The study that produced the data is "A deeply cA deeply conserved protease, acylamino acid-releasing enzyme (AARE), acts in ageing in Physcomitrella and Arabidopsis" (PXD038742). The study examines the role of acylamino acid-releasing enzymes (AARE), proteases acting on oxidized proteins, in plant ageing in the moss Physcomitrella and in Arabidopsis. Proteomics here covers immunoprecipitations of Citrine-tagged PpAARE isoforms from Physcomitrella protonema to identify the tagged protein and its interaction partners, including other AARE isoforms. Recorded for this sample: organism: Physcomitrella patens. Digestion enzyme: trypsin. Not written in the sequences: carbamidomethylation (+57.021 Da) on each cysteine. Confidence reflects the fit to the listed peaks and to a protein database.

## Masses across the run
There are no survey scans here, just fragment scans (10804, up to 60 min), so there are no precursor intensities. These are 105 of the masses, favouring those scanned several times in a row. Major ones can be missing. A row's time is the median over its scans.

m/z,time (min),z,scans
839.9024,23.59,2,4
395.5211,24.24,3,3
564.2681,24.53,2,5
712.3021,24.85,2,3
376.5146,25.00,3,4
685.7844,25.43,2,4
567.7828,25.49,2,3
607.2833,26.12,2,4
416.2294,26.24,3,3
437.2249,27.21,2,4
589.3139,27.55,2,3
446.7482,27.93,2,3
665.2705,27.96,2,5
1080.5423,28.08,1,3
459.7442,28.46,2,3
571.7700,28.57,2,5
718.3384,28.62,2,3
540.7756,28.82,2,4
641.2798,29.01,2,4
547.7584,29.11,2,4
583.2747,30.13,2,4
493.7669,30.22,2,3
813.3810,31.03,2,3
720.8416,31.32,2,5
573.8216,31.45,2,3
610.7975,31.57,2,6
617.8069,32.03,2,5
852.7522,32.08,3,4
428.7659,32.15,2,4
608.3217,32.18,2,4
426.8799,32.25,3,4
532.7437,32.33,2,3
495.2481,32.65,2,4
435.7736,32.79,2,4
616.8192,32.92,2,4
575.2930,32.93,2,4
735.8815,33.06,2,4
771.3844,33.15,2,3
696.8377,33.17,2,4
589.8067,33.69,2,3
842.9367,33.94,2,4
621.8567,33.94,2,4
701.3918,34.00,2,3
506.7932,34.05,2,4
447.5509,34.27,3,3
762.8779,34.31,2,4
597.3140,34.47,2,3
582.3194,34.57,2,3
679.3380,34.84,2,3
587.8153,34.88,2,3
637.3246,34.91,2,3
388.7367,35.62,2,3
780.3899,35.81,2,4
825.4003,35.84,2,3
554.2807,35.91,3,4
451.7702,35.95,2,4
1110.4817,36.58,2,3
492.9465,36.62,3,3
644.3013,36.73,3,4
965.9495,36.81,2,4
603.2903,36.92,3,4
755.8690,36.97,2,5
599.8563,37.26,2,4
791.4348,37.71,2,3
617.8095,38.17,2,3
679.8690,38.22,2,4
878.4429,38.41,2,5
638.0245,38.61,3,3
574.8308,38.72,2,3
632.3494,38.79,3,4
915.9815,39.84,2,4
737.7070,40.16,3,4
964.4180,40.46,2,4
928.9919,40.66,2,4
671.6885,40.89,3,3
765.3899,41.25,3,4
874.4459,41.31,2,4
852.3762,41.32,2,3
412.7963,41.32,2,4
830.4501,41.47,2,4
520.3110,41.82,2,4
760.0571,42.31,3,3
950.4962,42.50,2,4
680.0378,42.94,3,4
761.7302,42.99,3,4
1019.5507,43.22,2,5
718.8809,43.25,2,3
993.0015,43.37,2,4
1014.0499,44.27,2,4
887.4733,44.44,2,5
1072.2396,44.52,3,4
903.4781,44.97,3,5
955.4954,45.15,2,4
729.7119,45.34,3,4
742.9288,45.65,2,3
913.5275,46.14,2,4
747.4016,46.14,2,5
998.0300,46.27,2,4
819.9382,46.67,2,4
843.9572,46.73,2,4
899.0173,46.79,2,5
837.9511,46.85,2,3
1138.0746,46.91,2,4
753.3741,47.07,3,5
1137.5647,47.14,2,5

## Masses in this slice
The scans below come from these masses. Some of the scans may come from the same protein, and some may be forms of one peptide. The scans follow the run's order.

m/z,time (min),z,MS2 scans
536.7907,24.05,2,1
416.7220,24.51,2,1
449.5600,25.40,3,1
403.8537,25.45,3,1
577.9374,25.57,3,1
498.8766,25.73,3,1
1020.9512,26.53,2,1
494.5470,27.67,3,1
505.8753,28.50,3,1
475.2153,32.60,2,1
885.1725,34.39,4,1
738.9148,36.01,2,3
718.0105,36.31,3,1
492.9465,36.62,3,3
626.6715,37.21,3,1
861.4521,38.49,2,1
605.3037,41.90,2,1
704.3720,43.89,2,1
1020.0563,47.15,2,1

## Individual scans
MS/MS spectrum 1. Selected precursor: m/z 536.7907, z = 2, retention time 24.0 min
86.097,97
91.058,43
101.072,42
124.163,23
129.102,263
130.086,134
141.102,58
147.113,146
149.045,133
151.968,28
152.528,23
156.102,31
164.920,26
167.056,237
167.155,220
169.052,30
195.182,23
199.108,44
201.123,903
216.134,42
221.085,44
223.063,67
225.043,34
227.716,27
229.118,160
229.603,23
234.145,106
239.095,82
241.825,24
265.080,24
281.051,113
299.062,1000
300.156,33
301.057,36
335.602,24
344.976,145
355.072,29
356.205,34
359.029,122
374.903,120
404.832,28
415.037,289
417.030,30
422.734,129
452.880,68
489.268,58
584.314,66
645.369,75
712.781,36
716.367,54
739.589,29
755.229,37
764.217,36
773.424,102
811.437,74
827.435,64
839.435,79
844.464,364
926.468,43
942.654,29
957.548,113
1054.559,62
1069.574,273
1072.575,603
Annotated peaks:
147.113 → y(1)
234.145 → y(2)
489.268 → y(5)
645.369 → y(6)
773.424 → y(7)
844.464 → y(8)
422.734 → y(8)++
957.548 → y(9)
229.118 → b(2)
300.156 → b(3)
584.314 → b(5)
839.435 → b(8)
926.468 → b(9)
129.102 → y(1)-H2O
130.086 → y(1)-NH3
216.134 → y(2)-H2O
827.435 → y(8)-NH3
201.123 → a(2)
811.437 → a(8)
1072.575 → precursor
356.205 → internal AQR
86.097 → Imm-L/I
101.072 → Imm-Q
Best match: DIAQRPSASK
Posterior probability: 99%

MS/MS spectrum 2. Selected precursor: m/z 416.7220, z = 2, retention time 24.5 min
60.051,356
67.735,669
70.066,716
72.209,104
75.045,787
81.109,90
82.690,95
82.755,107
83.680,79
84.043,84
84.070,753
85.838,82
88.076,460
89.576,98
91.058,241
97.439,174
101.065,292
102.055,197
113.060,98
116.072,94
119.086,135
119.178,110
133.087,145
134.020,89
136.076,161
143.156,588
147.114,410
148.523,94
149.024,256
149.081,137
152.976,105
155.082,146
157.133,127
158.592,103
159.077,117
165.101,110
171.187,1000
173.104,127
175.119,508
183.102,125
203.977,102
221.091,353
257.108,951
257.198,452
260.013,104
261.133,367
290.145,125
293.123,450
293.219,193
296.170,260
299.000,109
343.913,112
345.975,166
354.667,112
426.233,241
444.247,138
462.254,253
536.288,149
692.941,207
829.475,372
Annotated peaks: none
Best match: not identified

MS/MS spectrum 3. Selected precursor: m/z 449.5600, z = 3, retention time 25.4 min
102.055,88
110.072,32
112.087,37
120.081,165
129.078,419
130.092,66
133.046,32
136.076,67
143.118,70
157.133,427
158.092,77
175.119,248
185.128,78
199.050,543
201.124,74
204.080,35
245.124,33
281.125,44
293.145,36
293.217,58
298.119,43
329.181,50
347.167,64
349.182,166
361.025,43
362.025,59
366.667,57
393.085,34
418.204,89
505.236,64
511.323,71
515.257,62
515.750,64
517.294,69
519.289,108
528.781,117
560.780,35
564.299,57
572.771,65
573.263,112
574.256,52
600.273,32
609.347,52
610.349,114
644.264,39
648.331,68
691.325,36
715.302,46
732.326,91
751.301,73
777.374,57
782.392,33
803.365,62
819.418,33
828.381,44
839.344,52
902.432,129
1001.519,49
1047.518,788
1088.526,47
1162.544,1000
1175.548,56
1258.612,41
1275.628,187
Annotated peaks:
175.119 → y(1)
349.182 → y(3)
519.289 → y(5)
648.331 → y(6)
777.374 → y(7)
1047.518 → y(9)
1162.544 → y(10)
1275.628 → y(11)
185.128 → b(2)
828.381 → b(7)
158.092 → y(1)-NH3
245.124 → y(2)-NH3
515.257 → y(9)-H2O++
515.750 → y(9)-NH3++
572.771 → y(10)-H2O++
573.263 → y(10)-NH3++
1258.612 → y(11)-NH3
157.133 → a(2)
102.055 → Imm-E
112.087 → Imm-R-NH3
Best match: ALDNREEAVSSR
Posterior probability: 99%

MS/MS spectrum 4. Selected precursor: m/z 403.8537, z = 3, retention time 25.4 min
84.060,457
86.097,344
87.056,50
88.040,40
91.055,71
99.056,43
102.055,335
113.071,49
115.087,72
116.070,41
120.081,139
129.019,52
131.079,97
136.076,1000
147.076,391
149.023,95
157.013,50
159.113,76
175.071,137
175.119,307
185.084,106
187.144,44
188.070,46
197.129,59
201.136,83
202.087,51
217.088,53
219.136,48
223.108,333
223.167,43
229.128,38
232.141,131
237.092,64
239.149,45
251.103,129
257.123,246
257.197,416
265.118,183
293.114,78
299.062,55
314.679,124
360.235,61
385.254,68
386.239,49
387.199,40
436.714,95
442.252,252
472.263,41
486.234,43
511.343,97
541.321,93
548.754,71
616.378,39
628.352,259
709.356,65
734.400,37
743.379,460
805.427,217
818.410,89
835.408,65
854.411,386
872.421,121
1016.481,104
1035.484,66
Annotated peaks: none
Best match: none found

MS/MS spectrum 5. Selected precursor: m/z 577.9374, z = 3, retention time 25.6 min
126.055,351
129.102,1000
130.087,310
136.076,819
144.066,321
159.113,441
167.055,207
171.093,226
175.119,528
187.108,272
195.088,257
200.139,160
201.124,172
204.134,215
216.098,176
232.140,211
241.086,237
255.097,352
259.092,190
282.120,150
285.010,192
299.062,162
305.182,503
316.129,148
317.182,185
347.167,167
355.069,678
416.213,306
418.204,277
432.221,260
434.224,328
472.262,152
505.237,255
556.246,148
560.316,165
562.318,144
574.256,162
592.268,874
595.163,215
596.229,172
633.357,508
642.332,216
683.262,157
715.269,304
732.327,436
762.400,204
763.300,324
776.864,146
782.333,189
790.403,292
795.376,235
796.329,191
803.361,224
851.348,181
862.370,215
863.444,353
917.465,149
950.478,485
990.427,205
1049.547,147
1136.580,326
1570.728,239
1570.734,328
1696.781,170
Annotated peaks:
204.134 → y(2)
305.182 → y(3)
434.224 → y(4)
562.318 → y(5)
633.357 → y(6)
317.182 → y(6)++
762.400 → y(7)
863.444 → y(8)
950.478 → y(9)
1049.547 → y(10)
1136.580 → y(11)
144.066 → b(1)
596.229 → b(5)
683.262 → b(6)
782.333 → b(7)
129.102 → y(1)-H2O
130.087 → y(1)-NH3
187.108 → y(2)-NH3
416.213 → y(4)-H2O
1570.734 → y(15)-H2O
255.097 → b(2)-H2O
851.348 → b(8)-H2O
282.120 → internal GHS
Best match: [+42.0106]-TEEGHSVSTEAKETGK
Posterior probability: 99%

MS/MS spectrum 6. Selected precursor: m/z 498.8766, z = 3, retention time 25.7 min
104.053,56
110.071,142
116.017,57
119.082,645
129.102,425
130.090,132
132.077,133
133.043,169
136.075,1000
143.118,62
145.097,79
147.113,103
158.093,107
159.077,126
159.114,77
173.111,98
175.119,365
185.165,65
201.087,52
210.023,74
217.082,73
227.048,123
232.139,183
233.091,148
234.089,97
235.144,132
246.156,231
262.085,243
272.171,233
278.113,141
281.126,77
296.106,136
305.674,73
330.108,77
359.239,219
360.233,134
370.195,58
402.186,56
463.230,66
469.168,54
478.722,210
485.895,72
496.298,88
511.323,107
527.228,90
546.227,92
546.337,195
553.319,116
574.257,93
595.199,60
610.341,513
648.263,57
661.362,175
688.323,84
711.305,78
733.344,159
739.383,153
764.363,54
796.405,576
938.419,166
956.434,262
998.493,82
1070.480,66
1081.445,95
Annotated peaks:
175.119 → y(1)
246.156 → y(2)
359.239 → y(3)
496.298 → y(4)
553.319 → y(5)
610.341 → y(6)
305.674 → y(6)++
739.383 → y(7)
370.195 → y(7)++
796.405 → y(8)
956.434 → y(9)
478.722 → y(9)++
1070.480 → y(10)
262.085 → b(2)
158.093 → y(1)-NH3
938.419 → y(9)-H2O
527.228 → y(10)-NH3++
234.089 → a(2)
278.113 → internal YN
110.071 → Imm-H
133.043 → Imm-C(cam)
136.075 → Imm-Y
Best match: TCYNCGEGGHIAR
Posterior probability: 99%

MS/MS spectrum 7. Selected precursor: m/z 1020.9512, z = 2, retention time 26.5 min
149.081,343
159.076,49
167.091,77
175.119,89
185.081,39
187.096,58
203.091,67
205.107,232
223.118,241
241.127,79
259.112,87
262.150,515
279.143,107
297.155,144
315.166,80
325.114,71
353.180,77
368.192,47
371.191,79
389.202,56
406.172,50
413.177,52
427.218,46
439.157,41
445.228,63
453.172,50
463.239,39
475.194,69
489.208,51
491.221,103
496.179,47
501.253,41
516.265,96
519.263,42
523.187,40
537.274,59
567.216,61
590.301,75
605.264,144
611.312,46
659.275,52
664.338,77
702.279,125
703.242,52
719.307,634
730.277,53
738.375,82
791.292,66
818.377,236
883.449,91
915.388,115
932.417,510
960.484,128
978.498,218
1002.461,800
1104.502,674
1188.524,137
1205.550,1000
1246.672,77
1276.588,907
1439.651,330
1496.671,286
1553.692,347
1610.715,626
Annotated peaks:
175.119 → y(1)
262.150 → y(2)
491.221 → y(4)
605.264 → y(5)
719.307 → y(6)
818.377 → y(7)
932.417 → y(8)
1104.502 → y(10)
1205.550 → y(11)
1276.588 → y(12)
1439.651 → y(13)
1496.671 → y(14)
1553.692 → y(15)
1610.715 → y(16)
159.076 → b(2)
702.279 → y(6)-NH3
915.388 → y(8)-NH3
1188.524 → y(11)-NH3
413.177 → b(5)-H2O
Best match: ASNGTGGGYATTANVNNNDSR
Posterior probability: 99%

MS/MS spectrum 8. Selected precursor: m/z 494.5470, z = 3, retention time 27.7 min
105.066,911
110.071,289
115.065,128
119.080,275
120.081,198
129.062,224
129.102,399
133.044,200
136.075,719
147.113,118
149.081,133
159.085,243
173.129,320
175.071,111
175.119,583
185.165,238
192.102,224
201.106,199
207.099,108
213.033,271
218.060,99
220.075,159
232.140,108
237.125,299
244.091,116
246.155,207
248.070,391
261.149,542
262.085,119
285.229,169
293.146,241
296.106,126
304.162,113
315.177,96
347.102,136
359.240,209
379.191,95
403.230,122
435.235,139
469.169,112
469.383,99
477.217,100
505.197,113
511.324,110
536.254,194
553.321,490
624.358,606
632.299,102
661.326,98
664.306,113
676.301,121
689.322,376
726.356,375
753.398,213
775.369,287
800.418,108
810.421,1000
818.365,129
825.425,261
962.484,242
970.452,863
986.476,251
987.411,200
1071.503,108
Annotated peaks:
175.119 → y(1)
246.155 → y(2)
359.240 → y(3)
553.321 → y(5)
624.358 → y(6)
753.398 → y(7)
810.421 → y(8)
970.452 → y(9)
1071.503 → y(10)
536.254 → y(10)++
248.070 → b(2)
477.217 → y(9)-NH3++
220.075 → a(2)
347.102 → internal CGE
110.071 → Imm-H
133.044 → Imm-C(cam)
136.075 → Imm-Y
Best match: SCYTCGEAGHLAR
Posterior probability: 99%
Probably mixed in: SSSSATHVYQPYR (3+, m/z 494.90): b(2) 175.071, y(3) 435.235, y(5) 726.356, y(6) 825.425, y(7) 962.484

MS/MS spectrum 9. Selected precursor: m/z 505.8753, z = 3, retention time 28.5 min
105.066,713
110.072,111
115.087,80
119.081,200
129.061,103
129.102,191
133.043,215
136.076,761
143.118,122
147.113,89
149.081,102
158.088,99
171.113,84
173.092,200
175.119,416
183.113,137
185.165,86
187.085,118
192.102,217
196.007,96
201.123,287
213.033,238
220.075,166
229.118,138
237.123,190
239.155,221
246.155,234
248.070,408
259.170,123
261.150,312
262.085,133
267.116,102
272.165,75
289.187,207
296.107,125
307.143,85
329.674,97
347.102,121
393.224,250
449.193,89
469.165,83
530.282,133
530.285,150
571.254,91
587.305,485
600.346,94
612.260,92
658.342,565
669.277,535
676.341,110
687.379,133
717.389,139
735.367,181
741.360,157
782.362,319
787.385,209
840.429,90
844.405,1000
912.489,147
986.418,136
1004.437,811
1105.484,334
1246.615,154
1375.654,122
Annotated peaks:
175.119 → y(1)
246.155 → y(2)
393.224 → y(3)
530.285 → y(4)
587.305 → y(5)
658.342 → y(6)
329.674 → y(6)++
787.385 → y(7)
844.405 → y(8)
1004.437 → y(9)
1105.484 → y(10)
248.070 → b(2)
986.418 → y(9)-H2O
220.075 → a(2)
262.085 → internal TC
347.102 → internal CGE
110.072 → Imm-H
133.043 → Imm-C(cam)
136.076 → Imm-Y
Best match: SCYTCGEAGHFAR
Posterior probability: 99%
Probably mixed in: EVIGYNCR (2+, m/z 505.74): b(2) 229.118, y(3) 449.193, y(4) 612.260, y(5) 669.277, y(6) 782.362

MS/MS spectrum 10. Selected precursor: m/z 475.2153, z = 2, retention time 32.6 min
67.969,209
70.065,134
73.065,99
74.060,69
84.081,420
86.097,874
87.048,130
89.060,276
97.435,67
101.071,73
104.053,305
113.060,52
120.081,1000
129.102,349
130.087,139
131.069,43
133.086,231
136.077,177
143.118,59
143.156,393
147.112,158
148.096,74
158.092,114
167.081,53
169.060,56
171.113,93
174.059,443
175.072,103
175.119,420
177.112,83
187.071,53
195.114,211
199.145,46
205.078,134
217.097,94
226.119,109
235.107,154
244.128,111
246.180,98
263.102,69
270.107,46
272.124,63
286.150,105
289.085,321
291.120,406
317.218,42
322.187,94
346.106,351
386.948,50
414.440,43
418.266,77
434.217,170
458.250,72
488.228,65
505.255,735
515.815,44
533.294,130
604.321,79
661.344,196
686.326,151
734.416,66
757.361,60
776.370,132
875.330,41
Annotated peaks:
175.119 → y(1)
434.217 → y(3)
505.255 → y(4)
604.321 → y(5)
661.344 → y(6)
776.370 → y(7)
174.059 → b(1)
289.085 → b(2)
346.106 → b(3)
158.092 → y(1)-NH3
286.150 → y(2)-NH3
488.228 → y(4)-NH3
272.124 → internal DGV
101.071 → Imm-Q
104.053 → Imm-M
Best match: [+42.0106]-MDGVAMQR
Posterior probability: 99%

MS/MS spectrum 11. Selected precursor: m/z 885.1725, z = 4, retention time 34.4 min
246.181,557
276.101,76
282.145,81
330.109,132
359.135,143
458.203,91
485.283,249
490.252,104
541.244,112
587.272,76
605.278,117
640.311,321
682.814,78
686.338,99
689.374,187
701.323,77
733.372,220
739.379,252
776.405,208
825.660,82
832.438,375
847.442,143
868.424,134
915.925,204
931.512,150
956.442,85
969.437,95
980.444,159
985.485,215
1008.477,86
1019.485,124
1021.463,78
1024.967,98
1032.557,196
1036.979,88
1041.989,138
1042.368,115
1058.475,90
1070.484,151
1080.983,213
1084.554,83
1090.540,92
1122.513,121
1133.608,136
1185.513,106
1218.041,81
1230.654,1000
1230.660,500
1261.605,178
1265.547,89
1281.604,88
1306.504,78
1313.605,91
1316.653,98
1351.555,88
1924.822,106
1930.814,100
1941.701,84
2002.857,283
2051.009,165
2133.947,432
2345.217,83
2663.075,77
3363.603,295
Annotated peaks:
246.181 → y(2)
490.252 → y(4)
605.278 → y(5)
733.372 → y(6)
832.438 → y(7)
931.512 → y(8)
1032.557 → y(9)
1133.608 → y(10)
1230.660 → y(11)
2051.009 → y(19)
3363.603 → y(31)
587.272 → y(5)-H2O
1080.983 → b(21)-H2O++
282.145 → internal SPP
541.244 → internal PPM[+15.9949]QA
640.311 → internal PPM[+15.9949]QAV
Best match: SSPPM[+15.9949]QAVVESDDKSTTLDSSEPTTVVKDEDVK
Posterior probability: 90%

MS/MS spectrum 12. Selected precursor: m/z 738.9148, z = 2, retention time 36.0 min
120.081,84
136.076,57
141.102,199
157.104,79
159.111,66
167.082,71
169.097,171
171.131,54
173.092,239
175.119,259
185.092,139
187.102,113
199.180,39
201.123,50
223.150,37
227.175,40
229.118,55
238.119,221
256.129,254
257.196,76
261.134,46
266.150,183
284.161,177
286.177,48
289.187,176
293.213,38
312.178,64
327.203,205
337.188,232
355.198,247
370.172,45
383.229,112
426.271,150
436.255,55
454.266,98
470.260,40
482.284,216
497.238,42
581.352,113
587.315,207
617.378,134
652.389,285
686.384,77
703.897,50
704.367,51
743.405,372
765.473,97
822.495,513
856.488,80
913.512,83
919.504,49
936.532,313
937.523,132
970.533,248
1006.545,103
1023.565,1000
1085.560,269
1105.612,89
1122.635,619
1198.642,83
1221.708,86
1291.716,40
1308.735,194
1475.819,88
Annotated peaks:
175.119 → y(1)
312.178 → y(2)
482.284 → y(4)
581.352 → y(5)
652.389 → y(6)
765.473 → y(7)
822.495 → y(8)
936.532 → y(9)
1023.565 → y(10)
1122.635 → y(11)
1221.708 → y(12)
1308.735 → y(13)
169.097 → b(2)
256.129 → b(3)
355.198 → b(4)
454.266 → b(5)
919.504 → y(9)-NH3
1006.545 → y(10)-NH3
1105.612 → y(11)-NH3
1291.716 → y(13)-NH3
238.119 → b(3)-H2O
337.188 → b(4)-H2O
436.255 → b(5)-H2O
141.102 → a(2)
327.203 → a(4)
426.271 → a(5)
167.082 → internal PS-H2O
185.092 → internal PS
266.150 → internal PSV-H2O
284.161 → internal PSV
286.177 → internal SVV
383.229 → internal PSVV
470.260 → internal PSVVS
Best match: APSVVSNGIAVGLHR
Posterior probability: 99%

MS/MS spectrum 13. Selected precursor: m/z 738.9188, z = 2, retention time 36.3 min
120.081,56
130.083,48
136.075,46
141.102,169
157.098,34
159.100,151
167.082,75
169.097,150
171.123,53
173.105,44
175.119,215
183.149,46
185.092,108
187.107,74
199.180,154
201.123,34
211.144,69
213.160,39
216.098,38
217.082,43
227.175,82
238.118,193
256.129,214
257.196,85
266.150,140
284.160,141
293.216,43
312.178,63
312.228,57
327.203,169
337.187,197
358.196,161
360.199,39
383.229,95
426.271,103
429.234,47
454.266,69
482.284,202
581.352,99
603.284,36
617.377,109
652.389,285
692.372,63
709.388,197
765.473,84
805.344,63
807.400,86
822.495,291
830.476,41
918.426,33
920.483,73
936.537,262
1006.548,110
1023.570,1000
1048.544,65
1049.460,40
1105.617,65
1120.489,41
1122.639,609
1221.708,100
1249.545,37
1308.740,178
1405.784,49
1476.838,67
The same precursor as scan 12 and at about the same time. Recurring here: scan 12's y(6), y(7), y(8), y(9), y(10), y(11), y(12) and y(13).
Annotated peaks:
175.119 → y(1)
312.178 → y(2)
482.284 → y(4)
581.352 → y(5)
652.389 → y(6)
765.473 → y(7)
822.495 → y(8)
936.537 → y(9)
1023.570 → y(10)
1122.639 → y(11)
1221.708 → y(12)
1308.740 → y(13)
1405.784 → y(14)
169.097 → b(2)
256.129 → b(3)
454.266 → b(5)
1006.548 → y(10)-NH3
1105.617 → y(11)-NH3
238.118 → b(3)-H2O
337.187 → b(4)-H2O
141.102 → a(2)
426.271 → a(5)
1476.838 → precursor
157.098 → internal VG
167.082 → internal PS-H2O
185.092 → internal PS
187.107 → internal SV
266.150 → internal PSV-H2O
284.160 → internal PSV
383.229 → internal PSVV
Best match: APSVVSNGIAVGLHR
Posterior probability: 99%

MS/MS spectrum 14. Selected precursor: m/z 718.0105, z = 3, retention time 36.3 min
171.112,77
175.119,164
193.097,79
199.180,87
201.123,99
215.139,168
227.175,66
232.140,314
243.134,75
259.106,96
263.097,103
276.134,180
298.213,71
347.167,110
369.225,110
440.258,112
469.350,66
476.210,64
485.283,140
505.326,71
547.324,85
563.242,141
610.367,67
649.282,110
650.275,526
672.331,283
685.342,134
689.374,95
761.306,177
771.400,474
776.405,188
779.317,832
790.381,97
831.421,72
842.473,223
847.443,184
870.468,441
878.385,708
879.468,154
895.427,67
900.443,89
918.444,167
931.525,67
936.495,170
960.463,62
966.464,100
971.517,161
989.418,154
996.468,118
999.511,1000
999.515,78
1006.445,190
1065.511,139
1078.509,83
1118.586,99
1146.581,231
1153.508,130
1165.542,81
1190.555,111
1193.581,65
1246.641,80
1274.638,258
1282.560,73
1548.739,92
Annotated peaks:
175.119 → y(1)
232.140 → y(2)
347.167 → y(3)
476.210 → y(4)
563.242 → y(5)
650.275 → y(6)
779.317 → y(7)
878.385 → y(8)
1006.445 → y(9)
1153.508 → y(10)
1282.560 → y(11)
201.123 → b(2)
672.331 → b(6)
771.400 → b(7)
870.468 → b(8)
999.511 → b(9)
1146.581 → b(10)
1274.638 → b(11)
761.306 → y(7)-H2O
989.418 → y(9)-NH3
842.473 → a(8)
971.517 → a(9)
1118.586 → a(10)
1246.641 → a(11)
276.134 → internal FQ
Best match: SLREGEVVEFQVESSEDGR
Posterior probability: 99%

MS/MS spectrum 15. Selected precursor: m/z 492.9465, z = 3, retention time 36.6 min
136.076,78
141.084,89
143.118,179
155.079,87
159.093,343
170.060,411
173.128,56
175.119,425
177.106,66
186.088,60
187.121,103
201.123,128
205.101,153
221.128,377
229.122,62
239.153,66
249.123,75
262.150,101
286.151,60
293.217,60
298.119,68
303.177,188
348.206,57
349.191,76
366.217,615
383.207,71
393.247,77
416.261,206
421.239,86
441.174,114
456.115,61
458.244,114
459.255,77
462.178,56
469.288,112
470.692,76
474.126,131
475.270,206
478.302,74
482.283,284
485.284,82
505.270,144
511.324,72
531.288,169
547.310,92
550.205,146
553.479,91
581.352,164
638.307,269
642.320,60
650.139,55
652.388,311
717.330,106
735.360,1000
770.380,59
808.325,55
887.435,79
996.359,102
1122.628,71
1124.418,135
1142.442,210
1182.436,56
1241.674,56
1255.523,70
The same neutral mass as scan 12, in a different charge state. The peaks in common include scan 12's y(1), y(4), y(5), y(6) and y(11).
Annotated peaks:
175.119 → y(1)
482.283 → y(4)
581.352 → y(5)
652.388 → y(6)
1122.628 → y(11)
Best match: APSVVSNGIAVGLHR
Posterior probability: 90%

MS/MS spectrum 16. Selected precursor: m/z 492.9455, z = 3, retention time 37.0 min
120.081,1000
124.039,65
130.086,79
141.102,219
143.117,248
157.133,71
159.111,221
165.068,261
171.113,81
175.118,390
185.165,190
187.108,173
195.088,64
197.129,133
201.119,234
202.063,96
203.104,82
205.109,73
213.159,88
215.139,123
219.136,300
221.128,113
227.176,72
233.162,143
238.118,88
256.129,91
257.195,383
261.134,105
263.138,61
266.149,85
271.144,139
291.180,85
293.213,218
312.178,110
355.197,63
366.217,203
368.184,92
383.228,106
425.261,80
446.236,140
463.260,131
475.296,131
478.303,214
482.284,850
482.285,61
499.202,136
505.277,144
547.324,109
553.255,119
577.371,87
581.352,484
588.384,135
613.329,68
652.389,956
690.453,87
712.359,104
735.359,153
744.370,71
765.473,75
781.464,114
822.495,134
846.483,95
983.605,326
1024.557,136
The same neutral mass as scan 12, at another charge. Shared peaks include scan 12's b(4), y(1), y(2), y(4), y(5), y(6), y(7) and y(8).
Annotated peaks:
175.118 → y(1)
312.178 → y(2)
425.261 → y(3)
482.284 → y(4)
581.352 → y(5)
291.180 → y(5)++
652.389 → y(6)
765.473 → y(7)
822.495 → y(8)
256.129 → b(3)
355.197 → b(4)
712.359 → b(8)
238.118 → b(3)-H2O
141.102 → a(2)
383.228 → internal PSVV
Best match: APSVVSNGIAVGLHR
Posterior probability: 99%

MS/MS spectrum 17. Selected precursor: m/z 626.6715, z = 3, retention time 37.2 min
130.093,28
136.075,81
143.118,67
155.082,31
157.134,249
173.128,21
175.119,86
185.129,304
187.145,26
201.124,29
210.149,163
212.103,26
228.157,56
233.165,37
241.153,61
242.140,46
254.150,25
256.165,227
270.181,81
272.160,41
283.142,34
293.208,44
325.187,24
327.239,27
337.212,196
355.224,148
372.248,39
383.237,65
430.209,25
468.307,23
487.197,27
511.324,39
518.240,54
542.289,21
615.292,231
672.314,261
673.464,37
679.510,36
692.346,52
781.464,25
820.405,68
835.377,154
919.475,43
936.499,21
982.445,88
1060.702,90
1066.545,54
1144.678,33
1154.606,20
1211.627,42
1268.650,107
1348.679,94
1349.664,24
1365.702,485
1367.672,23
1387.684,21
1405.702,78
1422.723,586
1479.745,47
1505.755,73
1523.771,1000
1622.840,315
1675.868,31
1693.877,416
Annotated peaks:
175.119 → y(1)
936.499 → y(8)
542.289 → y(9)++
1154.606 → y(10)
1211.627 → y(11)
1268.650 → y(12)
1365.702 → y(13)
1422.723 → y(14)
1523.771 → y(15)
1622.840 → y(16)
1693.877 → y(17)
185.129 → b(2)
256.165 → b(3)
692.346 → y(6)-NH3
820.405 → y(7)-NH3
919.475 → y(8)-NH3
1066.545 → y(9)-NH3
1348.679 → y(13)-NH3
1405.702 → y(14)-NH3
1505.755 → y(15)-H2O
1675.868 → y(17)-H2O
157.134 → a(2)
155.082 → internal GP
173.128 → internal VT-CO
201.124 → internal VT
212.103 → internal GPG
254.150 → internal AVT-H2O
272.160 → internal AVT
283.142 → internal PGGA
430.209 → internal PGGAF
136.075 → Imm-Y
Best match: ALAVTGPGGAFVQGASYRR
Posterior probability: 99%

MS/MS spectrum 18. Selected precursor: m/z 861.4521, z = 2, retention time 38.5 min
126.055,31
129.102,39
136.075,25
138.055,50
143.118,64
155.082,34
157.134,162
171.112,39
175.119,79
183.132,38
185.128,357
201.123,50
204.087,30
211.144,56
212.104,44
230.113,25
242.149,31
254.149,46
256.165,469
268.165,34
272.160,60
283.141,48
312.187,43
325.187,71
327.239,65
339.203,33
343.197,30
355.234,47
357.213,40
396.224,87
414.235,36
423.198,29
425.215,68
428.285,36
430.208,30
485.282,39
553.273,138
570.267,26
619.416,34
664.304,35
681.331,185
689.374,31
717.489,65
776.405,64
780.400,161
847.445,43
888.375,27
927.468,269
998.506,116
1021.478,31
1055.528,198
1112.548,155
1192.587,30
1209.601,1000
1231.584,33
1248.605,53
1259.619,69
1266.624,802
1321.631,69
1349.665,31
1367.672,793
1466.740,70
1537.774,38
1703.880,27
Compared with scan 17, the neutral mass is about 156.10 Da lighter. The peaks in common include scan 17's b(2), b(3) and y(1). Shifted by that mass: that scan's y(8) to 780.400 (y(7) here), y(10) to 998.506 (y(9) here), y(11) to 1055.528 (y(10) here), y(12) to 1112.548 (y(11) here), y(13) to 1209.601 (y(12) here).
Annotated peaks:
175.119 → y(1)
425.215 → y(3)
553.273 → y(5)
681.331 → y(6)
780.400 → y(7)
927.468 → y(8)
998.506 → y(9)
1055.528 → y(10)
1112.548 → y(11)
1209.601 → y(12)
1266.624 → y(13)
1367.672 → y(14)
1466.740 → y(15)
1537.774 → y(16)
185.128 → b(2)
256.165 → b(3)
355.234 → b(4)
664.304 → y(6)-NH3
1248.605 → y(13)-H2O
1349.665 → y(14)-H2O
157.134 → a(2)
327.239 → a(4)
143.118 → internal AV-CO
155.082 → internal GP
171.112 → internal AV
201.123 → internal VT
212.104 → internal GPG
254.149 → internal AVT-H2O
272.160 → internal AVT
283.141 → internal PGGA
430.208 → internal PGGAF
136.075 → Imm-Y
Best match: ALAVTGPGGAFVQGASYR
Posterior probability: 99%

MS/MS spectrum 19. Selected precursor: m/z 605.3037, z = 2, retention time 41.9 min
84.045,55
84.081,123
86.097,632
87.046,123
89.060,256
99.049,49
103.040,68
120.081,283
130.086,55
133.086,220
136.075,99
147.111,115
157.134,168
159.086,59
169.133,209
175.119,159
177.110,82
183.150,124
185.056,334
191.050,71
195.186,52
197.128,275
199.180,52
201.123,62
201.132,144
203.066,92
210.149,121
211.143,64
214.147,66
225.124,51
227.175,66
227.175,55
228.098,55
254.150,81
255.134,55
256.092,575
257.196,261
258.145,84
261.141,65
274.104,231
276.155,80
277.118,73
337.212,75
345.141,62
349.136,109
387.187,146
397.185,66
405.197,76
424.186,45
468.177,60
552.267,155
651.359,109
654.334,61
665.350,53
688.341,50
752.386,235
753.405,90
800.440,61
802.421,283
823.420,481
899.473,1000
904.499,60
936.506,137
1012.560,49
Annotated peaks:
147.111 → y(1)
276.155 → y(2)
405.197 → y(3)
552.267 → y(4)
665.350 → y(5)
752.386 → y(6)
823.420 → y(7)
936.506 → y(8)
203.066 → b(2)
274.104 → b(3)
387.187 → b(4)
130.086 → y(1)-NH3
258.145 → y(2)-H2O
185.056 → b(2)-H2O
256.092 → b(3)-H2O
84.045 → Imm-E-H2O
84.081 → Imm-K-NH3
86.097 → Imm-L/I
120.081 → Imm-F
Best match: DSAIASLFEEK
Posterior probability: 99%

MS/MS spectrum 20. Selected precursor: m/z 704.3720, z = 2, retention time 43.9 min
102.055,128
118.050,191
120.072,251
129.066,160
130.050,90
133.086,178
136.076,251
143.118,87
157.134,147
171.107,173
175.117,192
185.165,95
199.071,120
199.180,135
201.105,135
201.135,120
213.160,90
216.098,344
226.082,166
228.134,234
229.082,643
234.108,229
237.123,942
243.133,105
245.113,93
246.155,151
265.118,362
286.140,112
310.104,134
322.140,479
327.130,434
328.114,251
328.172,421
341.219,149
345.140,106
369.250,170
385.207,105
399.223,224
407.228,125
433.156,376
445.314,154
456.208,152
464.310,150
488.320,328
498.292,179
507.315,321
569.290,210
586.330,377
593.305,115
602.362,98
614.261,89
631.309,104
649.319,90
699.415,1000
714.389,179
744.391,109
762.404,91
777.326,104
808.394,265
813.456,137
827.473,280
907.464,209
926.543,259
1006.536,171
Annotated peaks:
234.108 → y(2)
265.118 → b(2)
322.140 → b(3)
649.319 → b(6)
762.404 → b(7)
102.055 → y(1)-H2O
216.098 → y(2)-H2O
345.140 → y(3)-H2O
631.309 → b(6)-H2O
744.391 → b(7)-H2O
237.123 → a(2)
385.207 → internal GIVD
399.223 → internal DLVA
136.076 → Imm-Y
Best match: TYGIVDLVAIENT
Posterior probability: 90%
Probably mixed in: ILPLCENYVVVSQFAEAR (3+, m/z 703.37): y(2) 246.155, y(5) 593.305, y(7) 808.394, y(8) 907.464, y(9) 1006.536

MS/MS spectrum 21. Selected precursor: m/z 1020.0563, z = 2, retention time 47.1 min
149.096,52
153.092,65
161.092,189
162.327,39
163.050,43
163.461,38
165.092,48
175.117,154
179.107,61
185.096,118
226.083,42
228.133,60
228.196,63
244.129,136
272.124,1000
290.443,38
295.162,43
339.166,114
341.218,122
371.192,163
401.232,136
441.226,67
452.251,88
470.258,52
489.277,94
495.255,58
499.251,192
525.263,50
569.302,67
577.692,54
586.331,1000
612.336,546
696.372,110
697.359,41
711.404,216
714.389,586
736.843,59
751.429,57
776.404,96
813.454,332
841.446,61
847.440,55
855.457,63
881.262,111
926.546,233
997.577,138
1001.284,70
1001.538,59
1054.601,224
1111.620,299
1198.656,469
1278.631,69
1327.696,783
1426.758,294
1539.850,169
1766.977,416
Annotated peaks: none
Best match: no confident match

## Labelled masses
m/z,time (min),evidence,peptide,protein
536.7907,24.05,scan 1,DIAQRPSASK,60S ribosomal protein L36 (A9RXF5)
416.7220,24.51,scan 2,unknown,-
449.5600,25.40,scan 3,ALDNREEAVSSR,FRIGIDA-like protein (A0A2K1ICL8)
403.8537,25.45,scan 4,unknown,-
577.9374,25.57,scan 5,[+42.0106]-TEEGHSVSTEAKETGK,Uncharacterized protein (A0A2K1KGT1)
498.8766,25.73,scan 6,TCYNCGEGGHIAR,Uncharacterized protein (A0A2K1KGT1)
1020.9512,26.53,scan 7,ASNGTGGGYATTANVNNNDSR,FRIGIDA-like protein (A0A2K1ICL8)
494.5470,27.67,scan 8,SCYTCGEAGHLAR,Uncharacterized protein (A0A2K1KGT1)
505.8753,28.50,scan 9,SCYTCGEAGHFAR,a variant or close relative of Uncharacterized protein (A0A2K1KGT1)
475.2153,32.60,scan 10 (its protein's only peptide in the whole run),[+42.0106]-MDGVAMQR,Mitotic-spindle organizing protein 1 (A0A2K1JPW8) (rests on one peptide)
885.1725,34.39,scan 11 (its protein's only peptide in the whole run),SSPPM[+15.9949]QAVVESDDKSTTLDSSEPTTVVKDEDVK,Uncharacterized protein (A0A2K1IYQ9) (rests on one peptide)
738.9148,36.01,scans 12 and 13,APSVVSNGIAVGLHR,60S ribosomal protein L36 (A9RXF5)
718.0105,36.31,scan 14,SLREGEVVEFQVESSEDGR,Uncharacterized protein (A0A2K1KGT1)
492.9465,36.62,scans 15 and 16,APSVVSNGIAVGLHR,60S ribosomal protein L36 (A9RXF5)
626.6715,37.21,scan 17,ALAVTGPGGAFVQGASYRR,Uncharacterized protein (A0A2K1KGT1)
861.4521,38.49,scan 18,ALAVTGPGGAFVQGASYR,Uncharacterized protein (A0A2K1KGT1)
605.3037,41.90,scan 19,DSAIASLFEEK,FRIGIDA-like protein (A0A2K1ICL8)
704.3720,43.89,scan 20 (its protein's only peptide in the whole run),TYGIVDLVAIENT,clpP (rests on one peptide)
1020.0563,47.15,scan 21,unknown,-

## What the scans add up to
- Scans 1, 12, 13, 15 and 16: 2 peptides of 60S ribosomal protein L36 (LOC112291478, A9RXF5, Physcomitrium patens). These scans cover residues 2-16 and 24-33 of its 110 residues.
- Scans 3, 7 and 19: 3 peptides of FRIGIDA-like protein (LOC112278108, A0A2K1ICL8, Physcomitrium patens). These scans cover residues 111-122, 135-145 and 591-611 of its 711 residues.
- Scans 5, 6, 8, 9, 14, 17 and 18: 7 peptides of Uncharacterized protein (LOC112283522, A0A2K1KGT1, Physcomitrium patens) or of its close relatives.